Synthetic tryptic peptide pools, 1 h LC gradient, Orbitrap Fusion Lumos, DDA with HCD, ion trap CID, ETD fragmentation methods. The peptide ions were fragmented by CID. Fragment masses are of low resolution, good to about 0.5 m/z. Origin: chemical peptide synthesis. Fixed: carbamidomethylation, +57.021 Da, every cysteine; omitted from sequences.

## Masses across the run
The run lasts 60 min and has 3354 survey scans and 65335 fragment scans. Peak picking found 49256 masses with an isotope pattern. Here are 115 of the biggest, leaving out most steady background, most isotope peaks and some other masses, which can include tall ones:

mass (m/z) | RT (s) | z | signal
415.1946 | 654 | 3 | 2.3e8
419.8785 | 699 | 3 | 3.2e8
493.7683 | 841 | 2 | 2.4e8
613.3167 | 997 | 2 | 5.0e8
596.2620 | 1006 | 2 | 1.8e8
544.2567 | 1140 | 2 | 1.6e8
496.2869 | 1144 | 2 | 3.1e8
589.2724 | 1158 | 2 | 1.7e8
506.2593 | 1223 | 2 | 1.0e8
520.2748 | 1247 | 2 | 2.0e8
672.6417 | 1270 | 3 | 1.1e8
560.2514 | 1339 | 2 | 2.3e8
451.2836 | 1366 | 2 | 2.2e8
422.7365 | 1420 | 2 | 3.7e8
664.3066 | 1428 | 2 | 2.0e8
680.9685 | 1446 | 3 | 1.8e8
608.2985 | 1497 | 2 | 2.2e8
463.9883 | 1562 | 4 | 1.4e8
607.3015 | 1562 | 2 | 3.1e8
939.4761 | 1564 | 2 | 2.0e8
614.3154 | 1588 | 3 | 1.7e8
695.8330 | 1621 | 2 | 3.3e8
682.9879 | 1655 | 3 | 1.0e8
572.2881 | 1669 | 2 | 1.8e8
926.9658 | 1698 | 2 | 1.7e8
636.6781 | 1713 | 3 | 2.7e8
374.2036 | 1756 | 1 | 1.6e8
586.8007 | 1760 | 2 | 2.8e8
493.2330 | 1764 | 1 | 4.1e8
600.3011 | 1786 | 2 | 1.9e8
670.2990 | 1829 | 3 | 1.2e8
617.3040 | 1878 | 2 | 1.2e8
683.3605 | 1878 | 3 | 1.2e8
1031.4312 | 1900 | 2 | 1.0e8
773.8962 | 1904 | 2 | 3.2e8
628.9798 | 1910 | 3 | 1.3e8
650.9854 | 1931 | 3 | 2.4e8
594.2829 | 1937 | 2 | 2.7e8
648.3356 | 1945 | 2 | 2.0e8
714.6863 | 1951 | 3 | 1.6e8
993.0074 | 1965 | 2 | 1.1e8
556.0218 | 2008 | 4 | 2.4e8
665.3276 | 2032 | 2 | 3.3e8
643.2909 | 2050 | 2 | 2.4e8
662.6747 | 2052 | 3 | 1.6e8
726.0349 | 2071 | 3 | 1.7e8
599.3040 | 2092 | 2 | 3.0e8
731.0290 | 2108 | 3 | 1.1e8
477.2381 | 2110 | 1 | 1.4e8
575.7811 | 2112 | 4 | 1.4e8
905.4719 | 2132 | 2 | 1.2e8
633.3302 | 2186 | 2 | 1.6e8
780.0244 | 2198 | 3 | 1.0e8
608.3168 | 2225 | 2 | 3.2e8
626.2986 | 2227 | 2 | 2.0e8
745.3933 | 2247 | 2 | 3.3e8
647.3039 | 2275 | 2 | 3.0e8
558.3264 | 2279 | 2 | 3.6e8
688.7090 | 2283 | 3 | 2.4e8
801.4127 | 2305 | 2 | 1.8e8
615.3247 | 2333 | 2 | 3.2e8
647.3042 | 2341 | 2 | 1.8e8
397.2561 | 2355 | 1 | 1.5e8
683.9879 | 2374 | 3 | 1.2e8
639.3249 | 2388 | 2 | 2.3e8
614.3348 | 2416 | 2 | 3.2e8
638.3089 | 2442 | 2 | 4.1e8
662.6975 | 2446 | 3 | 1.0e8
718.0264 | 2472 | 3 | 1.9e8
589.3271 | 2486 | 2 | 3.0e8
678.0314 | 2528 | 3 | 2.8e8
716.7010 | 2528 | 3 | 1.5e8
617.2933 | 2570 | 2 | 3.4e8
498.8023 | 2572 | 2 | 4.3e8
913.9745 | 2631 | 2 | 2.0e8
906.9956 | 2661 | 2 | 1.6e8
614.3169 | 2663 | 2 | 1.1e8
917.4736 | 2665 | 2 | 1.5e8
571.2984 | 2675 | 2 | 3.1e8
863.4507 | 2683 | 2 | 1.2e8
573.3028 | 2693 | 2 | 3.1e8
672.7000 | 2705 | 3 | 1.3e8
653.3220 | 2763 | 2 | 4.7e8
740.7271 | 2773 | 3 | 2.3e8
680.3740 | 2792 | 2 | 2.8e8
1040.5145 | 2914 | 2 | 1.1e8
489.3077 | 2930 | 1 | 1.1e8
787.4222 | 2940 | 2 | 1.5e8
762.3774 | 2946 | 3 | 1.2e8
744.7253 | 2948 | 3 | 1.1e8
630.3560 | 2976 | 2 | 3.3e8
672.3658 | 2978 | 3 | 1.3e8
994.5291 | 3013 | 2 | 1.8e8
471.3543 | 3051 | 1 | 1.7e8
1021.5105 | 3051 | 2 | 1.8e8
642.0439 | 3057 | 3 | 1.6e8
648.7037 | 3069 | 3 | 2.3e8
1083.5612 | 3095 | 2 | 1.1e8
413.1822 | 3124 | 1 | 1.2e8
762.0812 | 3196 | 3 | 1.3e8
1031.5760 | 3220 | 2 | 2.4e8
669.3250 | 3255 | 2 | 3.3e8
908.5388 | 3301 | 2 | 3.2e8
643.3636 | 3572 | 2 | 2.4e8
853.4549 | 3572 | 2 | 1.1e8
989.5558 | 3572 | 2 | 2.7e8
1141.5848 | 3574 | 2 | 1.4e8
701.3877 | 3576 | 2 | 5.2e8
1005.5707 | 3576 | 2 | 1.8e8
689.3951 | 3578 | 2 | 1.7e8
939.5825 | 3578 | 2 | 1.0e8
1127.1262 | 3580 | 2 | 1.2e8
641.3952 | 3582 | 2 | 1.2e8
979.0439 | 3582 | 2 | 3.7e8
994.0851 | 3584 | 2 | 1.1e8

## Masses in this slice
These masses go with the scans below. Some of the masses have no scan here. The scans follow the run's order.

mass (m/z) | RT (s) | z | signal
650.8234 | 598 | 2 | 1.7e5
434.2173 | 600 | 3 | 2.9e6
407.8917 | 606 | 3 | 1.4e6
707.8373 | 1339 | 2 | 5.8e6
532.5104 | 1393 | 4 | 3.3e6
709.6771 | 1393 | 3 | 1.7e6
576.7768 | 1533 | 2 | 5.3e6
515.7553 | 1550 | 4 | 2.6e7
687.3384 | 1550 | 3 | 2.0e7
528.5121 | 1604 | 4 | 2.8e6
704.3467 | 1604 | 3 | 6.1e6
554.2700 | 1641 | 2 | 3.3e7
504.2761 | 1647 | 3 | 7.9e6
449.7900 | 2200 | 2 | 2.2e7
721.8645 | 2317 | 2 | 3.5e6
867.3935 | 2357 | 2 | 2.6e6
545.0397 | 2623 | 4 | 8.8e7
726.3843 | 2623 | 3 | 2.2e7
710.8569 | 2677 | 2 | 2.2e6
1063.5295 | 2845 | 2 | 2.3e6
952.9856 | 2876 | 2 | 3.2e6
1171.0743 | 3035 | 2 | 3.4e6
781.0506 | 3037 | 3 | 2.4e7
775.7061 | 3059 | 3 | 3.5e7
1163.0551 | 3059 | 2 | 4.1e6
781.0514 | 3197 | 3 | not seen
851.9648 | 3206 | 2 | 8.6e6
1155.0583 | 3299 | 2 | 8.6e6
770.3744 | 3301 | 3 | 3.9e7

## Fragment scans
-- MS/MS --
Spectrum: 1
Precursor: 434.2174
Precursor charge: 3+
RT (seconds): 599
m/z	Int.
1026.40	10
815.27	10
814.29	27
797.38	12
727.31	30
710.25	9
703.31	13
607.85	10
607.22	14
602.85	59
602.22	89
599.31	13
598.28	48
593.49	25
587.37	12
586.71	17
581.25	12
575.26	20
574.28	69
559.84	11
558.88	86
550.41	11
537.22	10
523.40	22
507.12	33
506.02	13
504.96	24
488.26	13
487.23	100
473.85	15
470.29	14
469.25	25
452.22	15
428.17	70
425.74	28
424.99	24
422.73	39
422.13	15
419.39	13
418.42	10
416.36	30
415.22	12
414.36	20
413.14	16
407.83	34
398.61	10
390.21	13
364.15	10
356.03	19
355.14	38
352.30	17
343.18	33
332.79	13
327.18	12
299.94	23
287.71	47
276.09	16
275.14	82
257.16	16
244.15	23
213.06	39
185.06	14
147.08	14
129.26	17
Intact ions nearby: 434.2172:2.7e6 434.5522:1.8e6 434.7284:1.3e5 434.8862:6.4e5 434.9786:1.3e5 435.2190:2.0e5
Call: PSAVNEESPDKK
Confidence in the match: 99%
Peak labels: 147.08 -> y1, 185.06 -> b2, 244.15 -> y4++, 257.16 -> y2-H2O, 275.14 -> y2, 287.71 -> y5++, 299.94 -> b6++, 327.18 -> a4, 352.30 -> y6++, 355.14 -> b4, 364.15 -> b7++, 390.21 -> y3, 398.61 -> b8-H2O++, 407.83 -> b8++, 428.17 -> prec-H2O+++, 452.22 -> b5-NH3, 469.25 -> b5 or y4-H2O, 473.85 -> y8++, 487.23 -> y4, 488.26 -> y4 M+1, 523.40 -> y9++, 558.88 -> y10++, 574.28 -> y5, 575.26 -> y5 M+1, 598.28 -> b6, 599.31 -> b6 M+1, 602.22 -> y11++, 703.31 -> y6, 727.31 -> b7, 814.29 -> b8, 815.27 -> b8 M+1, 1026.40 -> b10

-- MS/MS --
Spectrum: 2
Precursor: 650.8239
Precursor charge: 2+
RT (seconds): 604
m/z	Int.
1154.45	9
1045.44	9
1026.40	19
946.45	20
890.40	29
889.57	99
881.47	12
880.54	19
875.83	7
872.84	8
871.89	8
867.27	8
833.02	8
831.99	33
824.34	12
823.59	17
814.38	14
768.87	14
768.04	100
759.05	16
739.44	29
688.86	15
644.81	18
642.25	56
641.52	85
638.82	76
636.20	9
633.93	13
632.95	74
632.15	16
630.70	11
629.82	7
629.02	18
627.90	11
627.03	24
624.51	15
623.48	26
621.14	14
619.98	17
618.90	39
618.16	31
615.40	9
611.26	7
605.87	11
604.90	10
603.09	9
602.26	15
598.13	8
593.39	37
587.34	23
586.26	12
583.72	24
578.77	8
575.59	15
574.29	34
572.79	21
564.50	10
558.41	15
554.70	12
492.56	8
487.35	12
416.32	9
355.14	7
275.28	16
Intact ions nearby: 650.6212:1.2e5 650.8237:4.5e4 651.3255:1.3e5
Same neutral mass as scan 1, in a different charge state and at about the same time. The peaks in common include that scan's b4, b6, b8, b10, y2, y4, y5 and y11++.
Call: PSAVNEESPDKK
Confidence in the match: 99%
Peak labels: 275.28 -> y2, 355.14 -> b4, 487.35 -> y4, 574.29 -> y5, 598.13 -> b6, 602.26 -> y11++, 641.52 -> prec-H2O++, 814.38 -> b8, 946.45 -> y8, 1026.40 -> b10, 1045.44 -> y9, 1154.45 -> b11

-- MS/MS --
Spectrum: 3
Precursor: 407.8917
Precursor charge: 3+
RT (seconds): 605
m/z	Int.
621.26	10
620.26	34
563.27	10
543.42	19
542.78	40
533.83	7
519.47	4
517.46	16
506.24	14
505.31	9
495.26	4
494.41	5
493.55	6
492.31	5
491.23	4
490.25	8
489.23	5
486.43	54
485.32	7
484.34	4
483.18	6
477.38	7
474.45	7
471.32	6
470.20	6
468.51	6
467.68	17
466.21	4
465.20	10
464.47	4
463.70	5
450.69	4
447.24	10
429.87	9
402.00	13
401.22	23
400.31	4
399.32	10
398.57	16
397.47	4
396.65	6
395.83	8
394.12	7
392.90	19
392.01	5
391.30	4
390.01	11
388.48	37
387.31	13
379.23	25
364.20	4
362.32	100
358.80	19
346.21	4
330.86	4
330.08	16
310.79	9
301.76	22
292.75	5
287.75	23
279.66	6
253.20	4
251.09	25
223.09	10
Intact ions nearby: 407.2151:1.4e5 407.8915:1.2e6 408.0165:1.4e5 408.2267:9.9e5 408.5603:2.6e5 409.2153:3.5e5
Call: HLLTHGGPRPH
Confidence in the match: 99%
Peak labels: 223.09 -> a2, 251.09 -> b2, 301.76 -> b5++, 310.79 -> y6++, 330.08 -> b6++, 346.21 -> b3-H2O, 358.80 -> b7++, 362.32 -> y10+++, 364.20 -> b3, 379.23 -> y7++, 429.87 -> y8++, 447.24 -> b4-H2O, 465.20 -> b4, 466.21 -> b4 M+1, 486.43 -> y9++, 489.23 -> y4-NH3, 506.24 -> y4, 542.78 -> y10++, 563.27 -> y5, 620.26 -> y6, 621.26 -> y6 M+1

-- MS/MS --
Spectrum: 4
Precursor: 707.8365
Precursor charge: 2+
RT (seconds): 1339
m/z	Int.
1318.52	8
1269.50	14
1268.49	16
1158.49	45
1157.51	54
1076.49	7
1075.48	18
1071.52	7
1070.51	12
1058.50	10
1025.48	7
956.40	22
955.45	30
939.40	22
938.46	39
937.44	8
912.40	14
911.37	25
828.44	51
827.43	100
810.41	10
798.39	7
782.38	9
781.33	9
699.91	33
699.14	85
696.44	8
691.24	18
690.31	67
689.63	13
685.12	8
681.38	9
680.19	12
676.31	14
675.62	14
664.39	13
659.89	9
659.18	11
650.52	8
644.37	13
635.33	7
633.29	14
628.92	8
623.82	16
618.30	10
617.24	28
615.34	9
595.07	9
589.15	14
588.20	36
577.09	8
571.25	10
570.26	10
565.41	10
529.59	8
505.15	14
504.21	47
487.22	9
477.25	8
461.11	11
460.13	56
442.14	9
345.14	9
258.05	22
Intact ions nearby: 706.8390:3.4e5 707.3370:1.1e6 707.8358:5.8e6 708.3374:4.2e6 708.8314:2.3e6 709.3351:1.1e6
Call: PCSDQPLLNQDK
Confidence in the match: 99%
Peak labels: 258.05 -> b2, 345.14 -> b3, 442.14 -> b4-H2O, 460.13 -> b4, 461.11 -> b4 M+1, 487.22 -> y4-NH3, 504.21 -> y4, 505.15 -> y4 M+1, 570.26 -> b5-H2O or y10-H2O++, 588.20 -> b5, 589.15 -> b5 M+1, 617.24 -> y5, 618.30 -> y5 M+1, 659.18 -> y11++, 685.12 -> b6, 699.14 -> prec-H2O++, 781.33 -> b7-NH3, 798.39 -> b7, 810.41 -> y7-NH3, 827.43 -> y7, 828.44 -> y7 M+1, 911.37 -> b8, 912.40 -> b8 M+1, 937.44 -> y8-H2O, 938.46 -> y8-NH3, 939.40 -> y8-NH3 M+1, 955.45 -> y8, 956.40 -> y8 M+1, 1025.48 -> b9, 1070.51 -> y9, 1071.52 -> y9 M+1, 1157.51 -> y10, 1158.49 -> y10 M+1, 1268.49 -> b11, 1269.50 -> b11 M+1

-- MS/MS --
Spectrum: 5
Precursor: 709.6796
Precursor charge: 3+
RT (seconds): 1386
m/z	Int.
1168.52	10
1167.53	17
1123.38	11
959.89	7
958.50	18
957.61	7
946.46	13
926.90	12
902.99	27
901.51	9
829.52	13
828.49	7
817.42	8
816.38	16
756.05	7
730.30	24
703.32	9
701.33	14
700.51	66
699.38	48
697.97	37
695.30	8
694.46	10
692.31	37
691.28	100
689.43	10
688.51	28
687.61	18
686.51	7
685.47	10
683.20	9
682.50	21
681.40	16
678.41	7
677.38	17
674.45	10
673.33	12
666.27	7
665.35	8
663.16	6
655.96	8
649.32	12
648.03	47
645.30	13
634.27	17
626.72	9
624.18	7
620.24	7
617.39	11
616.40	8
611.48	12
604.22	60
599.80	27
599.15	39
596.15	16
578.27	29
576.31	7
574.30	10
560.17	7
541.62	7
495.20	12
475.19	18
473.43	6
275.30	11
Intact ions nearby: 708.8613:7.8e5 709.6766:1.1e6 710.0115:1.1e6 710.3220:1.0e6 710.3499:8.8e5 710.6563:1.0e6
Against scan 2, this peptide measures about 826.38 Da heavier. Shared peaks include that scan's y2, y5 and y8.
Call: ANHM(ox)FIPPSAVNEESPDKK
Confidence in the match: 99%
Peak labels: 275.30 -> y2, 541.62 -> b10++, 574.30 -> y5, 599.15 -> b5-H2O, 617.39 -> b5, 648.03 -> y17+++ or b12++, 699.38 -> y13++, 703.32 -> y6, 730.30 -> b6, 756.05 -> y14++, 829.52 -> y15++, 902.99 -> y16++, 926.90 -> b17++, 946.46 -> y8

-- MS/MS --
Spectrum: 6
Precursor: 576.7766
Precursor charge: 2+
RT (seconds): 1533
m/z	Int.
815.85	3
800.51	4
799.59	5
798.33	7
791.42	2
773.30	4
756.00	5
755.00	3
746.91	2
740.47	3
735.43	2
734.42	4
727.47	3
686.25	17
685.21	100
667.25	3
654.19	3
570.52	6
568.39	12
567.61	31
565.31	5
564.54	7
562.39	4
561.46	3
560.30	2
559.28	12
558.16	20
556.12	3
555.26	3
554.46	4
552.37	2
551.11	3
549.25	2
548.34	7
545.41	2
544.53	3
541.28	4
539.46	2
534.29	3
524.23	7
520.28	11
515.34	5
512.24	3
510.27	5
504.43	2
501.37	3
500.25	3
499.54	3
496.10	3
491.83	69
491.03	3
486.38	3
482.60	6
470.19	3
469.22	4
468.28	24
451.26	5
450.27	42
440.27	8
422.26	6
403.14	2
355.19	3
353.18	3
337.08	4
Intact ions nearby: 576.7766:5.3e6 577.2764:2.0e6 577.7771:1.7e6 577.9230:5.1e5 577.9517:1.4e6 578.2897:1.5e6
Call: LGPSIPNAHSC
Confidence in the match: 99%
Peak labels: 337.08 -> b4-H2O, 355.19 -> b4, 403.14 -> y3, 440.27 -> a5, 450.27 -> b5-H2O, 451.26 -> b5-H2O M+1, 468.28 -> b5, 469.22 -> b5 M+1, 491.83 -> y9++, 520.28 -> y10++, 567.61 -> prec-H2O++, 667.25 -> y6-H2O, 685.21 -> y6, 686.25 -> y6 M+1, 798.33 -> y7

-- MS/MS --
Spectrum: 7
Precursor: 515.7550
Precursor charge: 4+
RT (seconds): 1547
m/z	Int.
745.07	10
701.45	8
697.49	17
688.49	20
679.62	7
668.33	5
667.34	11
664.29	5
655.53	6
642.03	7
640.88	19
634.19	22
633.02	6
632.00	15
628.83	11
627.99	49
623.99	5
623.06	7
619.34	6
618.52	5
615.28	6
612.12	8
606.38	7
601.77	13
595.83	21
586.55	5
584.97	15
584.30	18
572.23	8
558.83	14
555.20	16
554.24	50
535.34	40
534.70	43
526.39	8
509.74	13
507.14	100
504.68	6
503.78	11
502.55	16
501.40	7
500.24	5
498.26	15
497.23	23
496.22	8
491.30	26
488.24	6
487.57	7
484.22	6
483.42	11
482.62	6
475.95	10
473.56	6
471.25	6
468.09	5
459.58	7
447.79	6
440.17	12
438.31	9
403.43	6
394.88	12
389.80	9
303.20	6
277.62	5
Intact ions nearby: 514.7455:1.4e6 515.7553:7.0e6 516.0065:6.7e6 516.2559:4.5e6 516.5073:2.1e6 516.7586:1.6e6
Call: PECGKSFSVSSNLINHQR
Confidence in the match: 99%
Peak labels: 303.20 -> y2, 440.17 -> y3, 534.70 -> y9++, 554.24 -> y4, 555.20 -> y4 M+1, 558.83 -> y15+++, 572.23 -> b5, 627.99 -> y11++, 640.88 -> b12++, 667.34 -> y5, 668.33 -> y5 M+1, 697.49 -> b13++, 701.45 -> y12++, 745.07 -> y13++ or b14-H2O++

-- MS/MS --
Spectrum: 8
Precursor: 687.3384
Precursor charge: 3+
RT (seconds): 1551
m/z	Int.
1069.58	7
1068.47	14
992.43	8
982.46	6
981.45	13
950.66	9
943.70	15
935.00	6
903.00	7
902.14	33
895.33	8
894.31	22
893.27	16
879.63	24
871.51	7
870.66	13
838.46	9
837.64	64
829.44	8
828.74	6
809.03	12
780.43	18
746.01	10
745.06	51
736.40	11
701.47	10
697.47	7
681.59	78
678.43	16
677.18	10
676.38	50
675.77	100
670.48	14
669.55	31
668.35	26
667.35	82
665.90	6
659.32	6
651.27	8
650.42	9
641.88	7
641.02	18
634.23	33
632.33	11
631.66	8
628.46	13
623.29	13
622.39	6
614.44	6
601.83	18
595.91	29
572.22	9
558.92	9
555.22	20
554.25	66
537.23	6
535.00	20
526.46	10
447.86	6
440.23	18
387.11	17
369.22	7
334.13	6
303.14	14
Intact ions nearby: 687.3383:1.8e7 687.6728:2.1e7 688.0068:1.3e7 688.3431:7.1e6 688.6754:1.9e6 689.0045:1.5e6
Same neutral mass as scan 7, in a different charge state and at about the same time. Recurring here: that scan's b13++, y2, y3, y4, y5, y9++, y12++ and y15+++.
Call: PECGKSFSVSSNLINHQR
Confidence in the match: 99%
Peak labels: 303.14 -> y2, 334.13 -> y5++, 387.11 -> b3, 440.23 -> y3, 535.00 -> y9++, 537.23 -> y4-NH3, 554.25 -> y4, 558.92 -> y15+++, 572.22 -> b5, 641.02 -> b12++, 659.32 -> b6, 667.35 -> y5, 668.35 -> y5 M+1, 681.59 -> prec-H2O+++, 697.47 -> b13++, 701.47 -> y12++, 745.06 -> y13++, 780.43 -> y6, 809.03 -> y14++, 837.64 -> y15++, 879.63 -> b16++, 893.27 -> b8, 943.70 -> b17++, 981.45 -> y8, 982.46 -> y8 M+1, 992.43 -> b9, 1068.47 -> y9, 1069.58 -> y9 M+1

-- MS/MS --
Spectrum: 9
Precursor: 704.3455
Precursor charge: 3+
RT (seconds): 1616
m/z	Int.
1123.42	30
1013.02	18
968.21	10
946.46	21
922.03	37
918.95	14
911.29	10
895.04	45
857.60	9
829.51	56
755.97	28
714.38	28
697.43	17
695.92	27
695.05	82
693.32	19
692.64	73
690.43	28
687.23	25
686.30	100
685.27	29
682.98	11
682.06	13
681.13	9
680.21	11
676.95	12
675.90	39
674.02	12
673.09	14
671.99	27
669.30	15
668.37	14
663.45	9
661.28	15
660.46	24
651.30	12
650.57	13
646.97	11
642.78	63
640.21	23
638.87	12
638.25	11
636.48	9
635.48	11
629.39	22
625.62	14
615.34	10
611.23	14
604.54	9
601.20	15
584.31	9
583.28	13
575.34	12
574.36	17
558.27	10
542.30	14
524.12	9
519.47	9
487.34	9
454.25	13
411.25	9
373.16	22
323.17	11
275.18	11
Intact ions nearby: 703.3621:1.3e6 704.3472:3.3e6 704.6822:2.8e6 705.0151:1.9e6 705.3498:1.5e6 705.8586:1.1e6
Against scan 5, the neutral mass is about 16.00 Da lighter. Shared peaks include scan 5's y2, y5, y8, y14++ and y15++. Shifted by that mass, divided by the ion's charge: that scan's b5 to 601.20, b6 to 714.38, b17++ to 918.95, y16++ to 895.04.
Call: ANHMFIPPSAVNEESPDKK
Confidence in the match: 99%
Peak labels: 275.18 -> y2, 323.17 -> b3, 373.16 -> y10+++ or y3-NH3, 454.25 -> b4, 487.34 -> y4, 574.36 -> y5, 583.28 -> b11++ or b5-H2O, 601.20 -> b5, 642.78 -> y17+++, 686.30 -> y6-NH3 or a6, 697.43 -> b6-NH3, 714.38 -> b6, 755.97 -> y14++, 829.51 -> y15++, 895.04 -> y16++, 918.95 -> b17++, 946.46 -> y8

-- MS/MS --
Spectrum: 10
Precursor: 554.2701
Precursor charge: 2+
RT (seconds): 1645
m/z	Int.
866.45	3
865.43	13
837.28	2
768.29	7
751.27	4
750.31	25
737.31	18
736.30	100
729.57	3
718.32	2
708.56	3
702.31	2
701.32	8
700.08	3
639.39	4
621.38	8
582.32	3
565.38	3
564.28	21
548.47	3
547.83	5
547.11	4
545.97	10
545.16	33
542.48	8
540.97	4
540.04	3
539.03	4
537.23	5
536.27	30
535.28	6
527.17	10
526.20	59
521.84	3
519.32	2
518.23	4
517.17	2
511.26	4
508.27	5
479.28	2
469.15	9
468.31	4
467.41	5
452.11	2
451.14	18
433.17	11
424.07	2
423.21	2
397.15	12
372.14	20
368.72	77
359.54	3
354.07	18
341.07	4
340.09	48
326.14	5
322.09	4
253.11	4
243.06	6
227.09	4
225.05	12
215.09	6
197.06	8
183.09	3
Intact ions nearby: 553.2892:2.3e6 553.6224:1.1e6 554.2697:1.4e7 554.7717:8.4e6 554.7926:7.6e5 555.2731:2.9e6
Call: ELEPLGESPH
Confidence in the match: 99%
Peak labels: 215.09 -> a2, 225.05 -> b2-H2O, 243.06 -> b2, 253.11 -> y2, 322.09 -> y3-H2O, 340.09 -> y3, 354.07 -> b3-H2O, 368.72 -> y7++, 372.14 -> b3, 433.17 -> y8++, 451.14 -> b4-H2O or y4-H2O, 469.15 -> y4 or b4, 526.20 -> y5, 527.17 -> y5 M+1, 545.16 -> prec-H2O++, 564.28 -> b5-H2O, 565.38 -> b5-H2O M+1, 582.32 -> b5, 621.38 -> b6-H2O or y6-H2O, 718.32 -> y7-H2O, 736.30 -> y7, 737.31 -> y7 M+1, 750.31 -> b7-H2O, 751.27 -> b7-H2O M+1, 768.29 -> b7, 837.28 -> b8-H2O, 865.43 -> y8, 866.45 -> y8 M+1

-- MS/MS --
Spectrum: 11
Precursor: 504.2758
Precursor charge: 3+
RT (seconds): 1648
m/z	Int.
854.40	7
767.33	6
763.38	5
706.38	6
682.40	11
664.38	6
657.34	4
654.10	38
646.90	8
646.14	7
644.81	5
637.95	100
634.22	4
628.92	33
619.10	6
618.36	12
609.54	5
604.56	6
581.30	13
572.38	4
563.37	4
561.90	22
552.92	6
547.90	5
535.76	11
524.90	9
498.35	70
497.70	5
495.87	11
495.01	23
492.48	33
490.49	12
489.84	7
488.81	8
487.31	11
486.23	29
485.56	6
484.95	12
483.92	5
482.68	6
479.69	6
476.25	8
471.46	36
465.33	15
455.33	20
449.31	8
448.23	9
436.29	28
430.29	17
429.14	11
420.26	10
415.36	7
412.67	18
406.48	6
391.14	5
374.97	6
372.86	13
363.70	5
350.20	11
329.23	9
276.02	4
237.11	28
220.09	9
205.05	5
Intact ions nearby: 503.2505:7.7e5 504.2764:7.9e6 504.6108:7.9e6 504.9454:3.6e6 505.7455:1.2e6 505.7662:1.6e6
Call: VHLIGHSLGAHLAGE
Confidence in the match: 99%
Peak labels: 205.05 -> y2, 237.11 -> b2, 276.02 -> y3, 329.23 -> b6++ or b10+++, 350.20 -> b3, 372.86 -> b7++, 412.67 -> b12+++, 420.26 -> b8-H2O++, 429.14 -> b8++, 471.46 -> y14+++, 498.35 -> prec-H2O+++, 524.90 -> y11++, 561.90 -> b11++, 581.30 -> y12++, 618.36 -> b12++, 628.92 -> y13-H2O++, 637.95 -> y13++, 654.10 -> b13++, 657.34 -> b6, 682.40 -> b14++, 706.38 -> y14++, 767.33 -> y8, 854.40 -> y9

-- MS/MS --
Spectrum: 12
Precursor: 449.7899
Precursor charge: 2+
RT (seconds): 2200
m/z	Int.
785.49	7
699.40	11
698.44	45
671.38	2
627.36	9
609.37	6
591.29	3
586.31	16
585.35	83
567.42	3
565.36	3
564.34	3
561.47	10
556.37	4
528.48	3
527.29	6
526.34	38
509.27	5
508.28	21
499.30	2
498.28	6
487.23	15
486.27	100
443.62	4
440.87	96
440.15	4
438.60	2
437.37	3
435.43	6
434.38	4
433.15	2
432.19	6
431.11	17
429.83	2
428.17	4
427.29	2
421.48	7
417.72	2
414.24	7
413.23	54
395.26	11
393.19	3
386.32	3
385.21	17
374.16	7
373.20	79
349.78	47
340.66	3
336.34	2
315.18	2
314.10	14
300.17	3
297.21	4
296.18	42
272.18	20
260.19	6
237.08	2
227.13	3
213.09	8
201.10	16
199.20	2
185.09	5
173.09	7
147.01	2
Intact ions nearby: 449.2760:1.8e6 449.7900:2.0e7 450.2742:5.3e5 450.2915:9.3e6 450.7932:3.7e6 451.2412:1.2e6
Call: LSIVLTPR
Confidence in the match: 99%
Peak labels: 173.09 -> a2, 201.10 -> b2, 272.18 -> y2, 296.18 -> b3-H2O, 314.10 -> b3, 349.78 -> y6++, 373.20 -> y3, 374.16 -> y3 M+1, 393.19 -> y7++, 395.26 -> b4-H2O, 413.23 -> b4, 414.24 -> b4 M+1, 440.87 -> prec-H2O++, 486.27 -> y4, 487.23 -> y4 M+1, 508.28 -> b5-H2O, 509.27 -> b5-H2O M+1, 526.34 -> b5, 527.29 -> b5 M+1, 567.42 -> y5-H2O, 585.35 -> y5, 586.31 -> y5 M+1, 609.37 -> b6-H2O, 627.36 -> b6, 698.44 -> y6, 699.40 -> y6 M+1, 785.49 -> y7

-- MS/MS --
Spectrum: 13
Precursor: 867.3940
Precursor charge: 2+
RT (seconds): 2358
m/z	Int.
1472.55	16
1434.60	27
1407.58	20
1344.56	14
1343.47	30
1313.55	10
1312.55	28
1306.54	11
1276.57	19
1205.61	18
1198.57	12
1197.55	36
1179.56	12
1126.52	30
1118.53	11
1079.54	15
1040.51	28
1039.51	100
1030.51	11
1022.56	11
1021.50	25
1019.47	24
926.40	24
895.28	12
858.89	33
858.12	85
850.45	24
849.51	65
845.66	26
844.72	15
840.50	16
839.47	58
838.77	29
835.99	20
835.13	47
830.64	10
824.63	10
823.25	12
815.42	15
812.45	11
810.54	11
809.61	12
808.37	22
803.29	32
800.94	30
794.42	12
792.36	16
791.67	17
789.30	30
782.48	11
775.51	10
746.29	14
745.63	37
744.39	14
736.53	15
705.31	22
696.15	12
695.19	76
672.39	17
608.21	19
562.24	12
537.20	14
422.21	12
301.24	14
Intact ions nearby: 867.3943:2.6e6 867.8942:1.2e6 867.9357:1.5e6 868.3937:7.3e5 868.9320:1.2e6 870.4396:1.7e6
Call: GVSFPTHLSISADCQD
Confidence in the match: 99%
Peak labels: 422.21 -> y3, 537.20 -> y4, 608.21 -> y5, 672.39 -> y12++, 695.19 -> y6, 696.15 -> y6 M+1, 745.63 -> y13++, 789.30 -> y14++, 800.94 -> b15++, 808.37 -> y7, 838.77 -> y15++, 839.47 -> b8, 840.50 -> b8 M+1, 858.12 -> prec-H2O++, 895.28 -> y8, 926.40 -> b9, 1021.50 -> b10-H2O, 1022.56 -> b10-H2O M+1, 1039.51 -> b10, 1040.51 -> b10 M+1, 1126.52 -> b11, 1179.56 -> b12-H2O, 1197.55 -> b12, 1198.57 -> b12 M+1, 1312.55 -> b13, 1313.55 -> b13 M+1, 1343.47 -> y12, 1344.56 -> y12 M+1, 1472.55 -> b14 or y13-H2O

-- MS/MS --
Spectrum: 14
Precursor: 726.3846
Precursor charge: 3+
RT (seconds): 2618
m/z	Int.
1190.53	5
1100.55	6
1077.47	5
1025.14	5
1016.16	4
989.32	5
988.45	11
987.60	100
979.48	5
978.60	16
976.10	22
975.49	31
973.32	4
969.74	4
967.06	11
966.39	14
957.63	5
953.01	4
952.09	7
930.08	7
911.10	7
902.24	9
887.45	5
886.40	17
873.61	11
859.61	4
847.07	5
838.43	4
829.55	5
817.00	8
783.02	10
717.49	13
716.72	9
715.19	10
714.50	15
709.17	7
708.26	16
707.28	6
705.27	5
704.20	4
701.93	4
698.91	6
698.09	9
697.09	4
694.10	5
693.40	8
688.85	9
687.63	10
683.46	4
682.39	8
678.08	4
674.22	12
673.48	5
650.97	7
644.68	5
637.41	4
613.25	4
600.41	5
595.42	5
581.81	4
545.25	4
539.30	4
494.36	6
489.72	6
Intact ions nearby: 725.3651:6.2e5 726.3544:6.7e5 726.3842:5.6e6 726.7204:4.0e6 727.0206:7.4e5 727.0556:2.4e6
Call: VQEQQHLDVLTGFHLLDGK
Confidence in the match: 99%
Peak labels: 494.36 -> y9++, 600.41 -> y11++, 613.25 -> b5, 682.39 -> y6, 683.46 -> y6 M+1, 714.50 -> y13++, 783.02 -> y14++, 817.00 -> b14++, 829.55 -> y7, 847.07 -> y15++, 873.61 -> b15++, 886.40 -> y8, 887.45 -> y8 M+1, 902.24 -> y16-H2O++, 911.10 -> y16++, 930.08 -> b16++, 975.49 -> y17++, 978.60 -> b8 or b17-H2O++, 987.60 -> y9 or b17++, 1016.16 -> b18++, 1077.47 -> b9, 1100.55 -> y10, 1190.53 -> b10

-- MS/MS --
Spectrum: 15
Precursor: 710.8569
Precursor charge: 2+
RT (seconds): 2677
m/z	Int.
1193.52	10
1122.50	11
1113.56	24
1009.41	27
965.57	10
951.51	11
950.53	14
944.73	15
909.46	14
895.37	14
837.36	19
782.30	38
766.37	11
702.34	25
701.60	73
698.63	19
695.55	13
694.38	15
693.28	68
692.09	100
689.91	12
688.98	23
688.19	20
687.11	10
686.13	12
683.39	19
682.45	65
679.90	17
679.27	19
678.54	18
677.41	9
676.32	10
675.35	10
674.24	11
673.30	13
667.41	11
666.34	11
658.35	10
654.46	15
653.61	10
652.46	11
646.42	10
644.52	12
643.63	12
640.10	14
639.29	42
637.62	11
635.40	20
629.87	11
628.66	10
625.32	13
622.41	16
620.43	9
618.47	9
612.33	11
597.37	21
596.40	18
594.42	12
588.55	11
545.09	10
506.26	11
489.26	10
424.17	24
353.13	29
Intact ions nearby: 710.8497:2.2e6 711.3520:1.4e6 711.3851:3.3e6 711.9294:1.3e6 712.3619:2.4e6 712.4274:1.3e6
Call: LNALNIFEEDSR
Confidence in the match: 99%
Peak labels: 506.26 -> y4, 597.37 -> y10++, 622.41 -> b6-NH3, 635.40 -> y5, 639.29 -> b6, 640.10 -> b6 M+1, 654.46 -> y11++, 701.60 -> prec-H2O++, 782.30 -> y6, 895.37 -> y7, 1009.41 -> y8, 1122.50 -> y9, 1193.52 -> y10

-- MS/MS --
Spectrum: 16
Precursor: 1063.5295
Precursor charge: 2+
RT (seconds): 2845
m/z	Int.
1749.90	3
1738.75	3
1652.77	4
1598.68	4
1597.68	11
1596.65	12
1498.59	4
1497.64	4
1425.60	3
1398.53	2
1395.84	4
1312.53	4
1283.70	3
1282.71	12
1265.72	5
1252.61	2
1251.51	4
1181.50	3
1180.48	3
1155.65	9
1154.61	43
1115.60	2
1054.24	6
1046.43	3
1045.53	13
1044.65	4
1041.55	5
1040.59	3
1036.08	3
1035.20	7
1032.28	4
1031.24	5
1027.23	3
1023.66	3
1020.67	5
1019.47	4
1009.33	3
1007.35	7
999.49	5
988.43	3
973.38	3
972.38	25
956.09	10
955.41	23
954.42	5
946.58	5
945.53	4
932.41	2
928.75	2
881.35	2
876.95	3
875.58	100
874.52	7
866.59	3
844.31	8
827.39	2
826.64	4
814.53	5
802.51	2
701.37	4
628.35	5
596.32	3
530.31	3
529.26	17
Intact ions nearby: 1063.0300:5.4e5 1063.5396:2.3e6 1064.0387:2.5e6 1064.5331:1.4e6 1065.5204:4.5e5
Call: ECPSPCLQPQDLSLLQIK
Confidence in the match: 90%
Peak labels: 529.26 -> y9++, 596.32 -> y5-H2O, 701.37 -> y6, 814.53 -> y7, 844.31 -> b7, 954.42 -> b8-H2O, 955.41 -> b8-NH3, 972.38 -> b8, 973.38 -> b8 M+1, 1040.59 -> y9-NH3, 1154.61 -> y10, 1155.65 -> y10 M+1, 1180.48 -> b10-NH3, 1181.50 -> b10-NH3 M+1, 1265.72 -> y11-NH3, 1282.71 -> y11, 1283.70 -> y11 M+1, 1312.53 -> b11, 1395.84 -> y12, 1425.60 -> b12, 1738.75 -> b15

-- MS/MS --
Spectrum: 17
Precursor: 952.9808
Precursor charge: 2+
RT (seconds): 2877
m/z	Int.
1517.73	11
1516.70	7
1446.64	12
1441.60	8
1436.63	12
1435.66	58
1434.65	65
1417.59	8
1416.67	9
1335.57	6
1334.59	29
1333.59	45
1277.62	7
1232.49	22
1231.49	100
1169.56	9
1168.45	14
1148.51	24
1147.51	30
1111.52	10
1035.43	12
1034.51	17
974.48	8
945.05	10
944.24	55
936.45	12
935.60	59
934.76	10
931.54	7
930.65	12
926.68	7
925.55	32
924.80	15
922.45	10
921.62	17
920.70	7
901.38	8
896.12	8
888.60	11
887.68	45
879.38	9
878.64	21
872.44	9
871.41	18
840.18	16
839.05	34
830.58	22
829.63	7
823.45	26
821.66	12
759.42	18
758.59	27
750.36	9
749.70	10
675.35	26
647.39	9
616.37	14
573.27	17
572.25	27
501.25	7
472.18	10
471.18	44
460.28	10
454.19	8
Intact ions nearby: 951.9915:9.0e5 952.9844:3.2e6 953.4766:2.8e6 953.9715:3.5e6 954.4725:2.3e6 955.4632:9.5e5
Call: DLCPHLGQILGETPQNL
Confidence in the match: 99%
Peak labels: 454.19 -> y4-NH3, 471.18 -> y4, 472.18 -> y4 M+1, 572.25 -> y5, 839.05 -> y15++, 871.41 -> y8, 872.44 -> y8 M+1, 887.68 -> b16++, 944.24 -> prec-H2O++, 1034.51 -> b9, 1035.43 -> b9 M+1, 1147.51 -> b10, 1148.51 -> b10 M+1, 1169.56 -> y11, 1333.59 -> b12, 1334.59 -> b12 M+1, 1416.67 -> b13-H2O, 1434.65 -> b13, 1435.66 -> b13 M+1, 1516.70 -> y14

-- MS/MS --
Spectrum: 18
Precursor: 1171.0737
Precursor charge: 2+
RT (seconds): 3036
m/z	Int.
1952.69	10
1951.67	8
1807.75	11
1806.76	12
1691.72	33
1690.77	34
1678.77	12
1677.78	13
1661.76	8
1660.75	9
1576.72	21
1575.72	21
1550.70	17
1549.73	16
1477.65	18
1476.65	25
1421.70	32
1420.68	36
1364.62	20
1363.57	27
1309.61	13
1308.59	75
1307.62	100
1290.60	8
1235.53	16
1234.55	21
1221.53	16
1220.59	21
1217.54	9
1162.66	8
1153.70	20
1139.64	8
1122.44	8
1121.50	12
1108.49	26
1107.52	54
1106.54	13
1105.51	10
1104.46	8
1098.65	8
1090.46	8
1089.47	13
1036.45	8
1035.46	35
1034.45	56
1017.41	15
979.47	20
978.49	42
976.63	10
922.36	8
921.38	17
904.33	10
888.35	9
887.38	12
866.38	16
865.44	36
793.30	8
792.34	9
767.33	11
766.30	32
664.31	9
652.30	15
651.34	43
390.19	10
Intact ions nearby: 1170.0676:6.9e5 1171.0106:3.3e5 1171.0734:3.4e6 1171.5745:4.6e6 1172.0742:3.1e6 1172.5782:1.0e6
Call: KNYEEQEISLEIVDNFWGK
Confidence in the match: 99%
Peak labels: 390.19 -> y3, 651.34 -> y5, 652.30 -> y5 M+1, 664.31 -> b5, 766.30 -> y6, 767.33 -> y6 M+1, 792.34 -> b6, 865.44 -> y7, 866.38 -> y7 M+1, 904.33 -> b7-NH3, 921.38 -> b7, 922.36 -> b7 M+1, 976.63 -> b16++, 978.49 -> y8, 979.47 -> y8 M+1, 1017.41 -> b8-NH3, 1034.45 -> b8, 1035.46 -> b8 M+1, 1089.47 -> y9-H2O, 1104.46 -> b9-NH3, 1107.52 -> y9, 1108.49 -> y9 M+1, 1121.50 -> b9, 1122.44 -> b9 M+1, 1217.54 -> b10-NH3, 1220.59 -> y10, 1221.53 -> y10 M+1, 1234.55 -> b10, 1235.53 -> b10 M+1, 1290.60 -> y11-NH3, 1307.62 -> y11, 1308.59 -> y11 M+1, 1363.57 -> b11, 1364.62 -> b11 M+1, 1420.68 -> y12, 1421.70 -> y12 M+1, 1476.65 -> b12, 1477.65 -> b12 M+1, 1549.73 -> y13, 1550.70 -> y13 M+1, 1575.72 -> b13, 1576.72 -> b13 M+1, 1660.75 -> y14-NH3, 1661.76 -> y14-NH3 M+1, 1677.78 -> y14, 1678.77 -> y14 M+1, 1690.77 -> b14, 1691.72 -> b14 M+1, 1806.76 -> y15, 1807.75 -> y15 M+1

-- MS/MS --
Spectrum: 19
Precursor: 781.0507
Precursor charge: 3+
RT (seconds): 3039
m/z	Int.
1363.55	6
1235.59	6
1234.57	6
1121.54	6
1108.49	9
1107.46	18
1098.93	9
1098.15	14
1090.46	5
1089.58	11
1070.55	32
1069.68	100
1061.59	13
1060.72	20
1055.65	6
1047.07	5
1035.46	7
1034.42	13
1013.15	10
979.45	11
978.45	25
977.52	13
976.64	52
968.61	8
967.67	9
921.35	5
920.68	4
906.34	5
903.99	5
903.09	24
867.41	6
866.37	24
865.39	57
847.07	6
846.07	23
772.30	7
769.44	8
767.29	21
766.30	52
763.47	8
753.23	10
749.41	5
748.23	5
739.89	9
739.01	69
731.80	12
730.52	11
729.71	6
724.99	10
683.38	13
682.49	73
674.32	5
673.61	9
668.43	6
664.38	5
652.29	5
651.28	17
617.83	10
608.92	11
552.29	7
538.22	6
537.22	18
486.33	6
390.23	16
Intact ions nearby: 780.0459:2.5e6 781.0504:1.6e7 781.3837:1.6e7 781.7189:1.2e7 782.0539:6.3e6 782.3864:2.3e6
The same neutral mass as scan 18, at another charge and at about the same time. Shared peaks include that scan's b11, b16++, y3, y5, y6, y7, y8 and y9.
Call: KNYEEQEISLEIVDNFWGK
Confidence in the match: 99%
Peak labels: 390.23 -> y3, 537.22 -> y4, 538.22 -> y4 M+1, 552.29 -> b9-H2O++, 608.92 -> b10-H2O++, 617.83 -> b10++, 651.28 -> y5, 652.29 -> y5 M+1, 664.38 -> b5, 682.49 -> b11++, 739.01 -> b12++, 748.23 -> y6-H2O, 766.30 -> y6, 767.29 -> y6 M+1, 846.07 -> b14++, 865.39 -> y7, 866.37 -> y7 M+1, 903.09 -> b15++, 921.35 -> b7, 976.64 -> b16++, 978.45 -> y8, 979.45 -> y8 M+1, 1034.42 -> b8, 1035.46 -> b8 M+1, 1069.68 -> b17++, 1098.15 -> b18++ or y18-H2O++, 1107.46 -> y9, 1108.49 -> y9 M+1, 1121.54 -> b9, 1234.57 -> b10, 1363.55 -> b11

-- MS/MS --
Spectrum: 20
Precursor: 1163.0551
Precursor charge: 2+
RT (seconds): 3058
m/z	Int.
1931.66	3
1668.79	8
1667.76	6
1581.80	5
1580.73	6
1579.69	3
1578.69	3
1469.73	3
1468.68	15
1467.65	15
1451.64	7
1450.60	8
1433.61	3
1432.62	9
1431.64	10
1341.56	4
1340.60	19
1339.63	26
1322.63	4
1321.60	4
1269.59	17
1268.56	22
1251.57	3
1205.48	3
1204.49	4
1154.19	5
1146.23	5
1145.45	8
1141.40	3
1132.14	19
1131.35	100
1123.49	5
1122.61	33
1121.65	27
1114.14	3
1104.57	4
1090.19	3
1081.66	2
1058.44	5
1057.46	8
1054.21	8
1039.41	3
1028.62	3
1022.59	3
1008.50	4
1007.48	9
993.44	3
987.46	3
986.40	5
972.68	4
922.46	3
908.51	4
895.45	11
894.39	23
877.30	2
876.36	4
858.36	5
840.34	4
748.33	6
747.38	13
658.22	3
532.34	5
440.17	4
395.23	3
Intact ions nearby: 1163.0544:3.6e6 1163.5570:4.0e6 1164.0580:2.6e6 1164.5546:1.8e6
Call: AFYEM(ox)SLQAFNIFSQHTFK
Confidence in the match: 99%
Peak labels: 395.23 -> y3, 532.34 -> y4, 658.22 -> b5, 747.38 -> y6, 748.33 -> y6 M+1, 840.34 -> b7-H2O, 858.36 -> b7, 876.36 -> y7-H2O, 894.39 -> y7, 895.45 -> y7 M+1, 986.40 -> b8, 987.46 -> b8 M+1, 1007.48 -> y8, 1008.50 -> y8 M+1, 1039.41 -> b9-H2O, 1054.21 -> y17++, 1057.46 -> b9, 1058.44 -> b9 M+1, 1104.57 -> y9-NH3, 1121.65 -> y9, 1154.19 -> prec-H2O++, 1204.49 -> b10, 1205.48 -> b10 M+1, 1251.57 -> y10-NH3, 1268.56 -> y10, 1269.59 -> y10 M+1, 1321.60 -> y11-H2O, 1322.63 -> y11-NH3, 1339.63 -> y11, 1340.60 -> y11 M+1, 1431.64 -> b12, 1432.62 -> b12 M+1, 1450.60 -> y12-NH3, 1451.64 -> y12-NH3 M+1, 1467.65 -> y12, 1468.68 -> y12 M+1, 1578.69 -> b13, 1579.69 -> b13 M+1, 1580.73 -> y13, 1581.80 -> y13 M+1, 1667.76 -> y14, 1668.79 -> y14 M+1

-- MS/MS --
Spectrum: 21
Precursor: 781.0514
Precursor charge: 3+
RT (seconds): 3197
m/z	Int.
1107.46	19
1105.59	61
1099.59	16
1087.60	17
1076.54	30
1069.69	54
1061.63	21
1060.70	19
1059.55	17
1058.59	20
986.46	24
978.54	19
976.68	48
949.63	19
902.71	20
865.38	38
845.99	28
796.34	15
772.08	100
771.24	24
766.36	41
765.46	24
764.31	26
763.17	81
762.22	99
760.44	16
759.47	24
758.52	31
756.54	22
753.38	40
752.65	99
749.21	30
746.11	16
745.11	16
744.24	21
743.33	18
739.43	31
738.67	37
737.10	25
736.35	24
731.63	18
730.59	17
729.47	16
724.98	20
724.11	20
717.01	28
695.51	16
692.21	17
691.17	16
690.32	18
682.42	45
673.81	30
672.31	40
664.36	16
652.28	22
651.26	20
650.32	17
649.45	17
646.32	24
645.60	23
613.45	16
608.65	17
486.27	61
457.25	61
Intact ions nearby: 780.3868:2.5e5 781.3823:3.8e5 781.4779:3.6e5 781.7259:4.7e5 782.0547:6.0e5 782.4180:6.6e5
Same neutral mass as scan 18, in a different charge state, but 3 min later. Shared peaks include scan 18's b5, b16++, y5, y6, y7, y8 and y9.
Call: KNYEEQEISLEIVDNFWGK
Confidence in the match: 99%
Peak labels: 651.26 -> y5, 664.36 -> b5, 682.42 -> b11++, 738.67 -> b12++, 766.36 -> y6, 845.99 -> b14++, 865.38 -> y7, 976.68 -> b16++, 978.54 -> y8, 1069.69 -> b17++, 1107.46 -> y9

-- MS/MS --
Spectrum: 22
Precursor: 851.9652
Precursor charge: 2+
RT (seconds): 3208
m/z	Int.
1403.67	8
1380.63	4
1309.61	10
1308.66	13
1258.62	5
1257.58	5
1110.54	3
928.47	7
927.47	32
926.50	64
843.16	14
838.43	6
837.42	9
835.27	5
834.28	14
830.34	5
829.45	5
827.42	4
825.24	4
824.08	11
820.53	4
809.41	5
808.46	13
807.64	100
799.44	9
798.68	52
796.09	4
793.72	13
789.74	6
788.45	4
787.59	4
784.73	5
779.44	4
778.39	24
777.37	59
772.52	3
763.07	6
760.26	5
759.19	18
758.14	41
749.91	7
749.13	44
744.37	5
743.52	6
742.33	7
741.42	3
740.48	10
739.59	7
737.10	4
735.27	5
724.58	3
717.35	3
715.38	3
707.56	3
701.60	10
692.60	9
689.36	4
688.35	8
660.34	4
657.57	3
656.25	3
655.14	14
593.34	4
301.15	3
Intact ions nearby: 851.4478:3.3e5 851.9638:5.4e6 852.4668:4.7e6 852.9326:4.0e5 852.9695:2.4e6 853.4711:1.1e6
Call: VSFAHLSLAPSFGSLVA
Confidence in the match: 99%
Peak labels: 593.34 -> y6, 655.14 -> b6, 656.25 -> b6 M+1, 701.60 -> b14++, 742.33 -> b7, 758.14 -> b15++, 777.37 -> y8, 778.39 -> y8 M+1, 793.72 -> y16-H2O++, 807.64 -> b16++, 827.42 -> a8, 830.34 -> y9-H2O, 837.42 -> b8-H2O, 838.43 -> b8-H2O M+1, 843.16 -> prec-H2O++, 926.50 -> b9, 927.47 -> b9 M+1, 1110.54 -> b11, 1257.58 -> b12

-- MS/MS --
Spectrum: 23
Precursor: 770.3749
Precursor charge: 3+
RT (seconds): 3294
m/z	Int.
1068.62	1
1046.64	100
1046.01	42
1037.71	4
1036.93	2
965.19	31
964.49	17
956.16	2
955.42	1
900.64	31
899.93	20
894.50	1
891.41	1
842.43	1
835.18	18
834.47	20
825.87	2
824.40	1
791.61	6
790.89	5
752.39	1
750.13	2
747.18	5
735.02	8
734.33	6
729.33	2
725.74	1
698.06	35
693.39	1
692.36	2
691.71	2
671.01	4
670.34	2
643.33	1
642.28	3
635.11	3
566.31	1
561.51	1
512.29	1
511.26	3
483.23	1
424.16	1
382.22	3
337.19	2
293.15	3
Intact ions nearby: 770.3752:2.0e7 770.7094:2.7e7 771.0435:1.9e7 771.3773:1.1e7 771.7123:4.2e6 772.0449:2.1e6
Call: AFYEMSLQAFNIFSQHTFK
Confidence in the match: 99%
Peak labels: 382.22 -> b3, 511.26 -> b4, 512.29 -> b4 M+1, 635.11 -> y10++, 670.34 -> y11++, 698.06 -> y17+++, 734.33 -> y12++, 790.89 -> y13++, 834.47 -> y14++, 899.93 -> y15++, 964.49 -> y16++, 1046.01 -> y17++

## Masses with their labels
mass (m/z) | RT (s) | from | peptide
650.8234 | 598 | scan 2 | PSAVNEESPDKK
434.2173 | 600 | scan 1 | PSAVNEESPDKK
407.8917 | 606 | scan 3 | HLLTHGGPRPH
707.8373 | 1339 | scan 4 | PCSDQPLLNQDK
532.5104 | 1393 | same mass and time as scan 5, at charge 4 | ANHM(ox)FIPPSAVNEESPDKK
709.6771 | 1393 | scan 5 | ANHM(ox)FIPPSAVNEESPDKK
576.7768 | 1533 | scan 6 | LGPSIPNAHSC
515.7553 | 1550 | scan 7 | PECGKSFSVSSNLINHQR
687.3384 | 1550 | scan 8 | PECGKSFSVSSNLINHQR
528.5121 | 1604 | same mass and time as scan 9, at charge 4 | ANHMFIPPSAVNEESPDKK
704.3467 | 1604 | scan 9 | ANHMFIPPSAVNEESPDKK
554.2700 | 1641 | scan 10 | ELEPLGESPH
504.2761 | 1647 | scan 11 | VHLIGHSLGAHLAGE
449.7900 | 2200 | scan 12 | LSIVLTPR
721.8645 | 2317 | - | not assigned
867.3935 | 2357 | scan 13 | GVSFPTHLSISADCQD
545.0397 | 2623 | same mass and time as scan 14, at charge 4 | VQEQQHLDVLTGFHLLDGK
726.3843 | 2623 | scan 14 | VQEQQHLDVLTGFHLLDGK
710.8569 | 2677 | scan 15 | LNALNIFEEDSR
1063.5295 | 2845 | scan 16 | ECPSPCLQPQDLSLLQIK
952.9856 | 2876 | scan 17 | DLCPHLGQILGETPQNL
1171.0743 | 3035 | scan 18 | KNYEEQEISLEIVDNFWGK
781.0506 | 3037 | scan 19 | KNYEEQEISLEIVDNFWGK
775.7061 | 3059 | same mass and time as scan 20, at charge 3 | AFYEM(ox)SLQAFNIFSQHTFK
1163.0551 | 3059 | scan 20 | AFYEM(ox)SLQAFNIFSQHTFK
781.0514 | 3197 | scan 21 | KNYEEQEISLEIVDNFWGK
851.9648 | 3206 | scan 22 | VSFAHLSLAPSFGSLVA
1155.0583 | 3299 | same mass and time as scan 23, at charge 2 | AFYEMSLQAFNIFSQHTFK
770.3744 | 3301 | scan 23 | AFYEMSLQAFNIFSQHTFK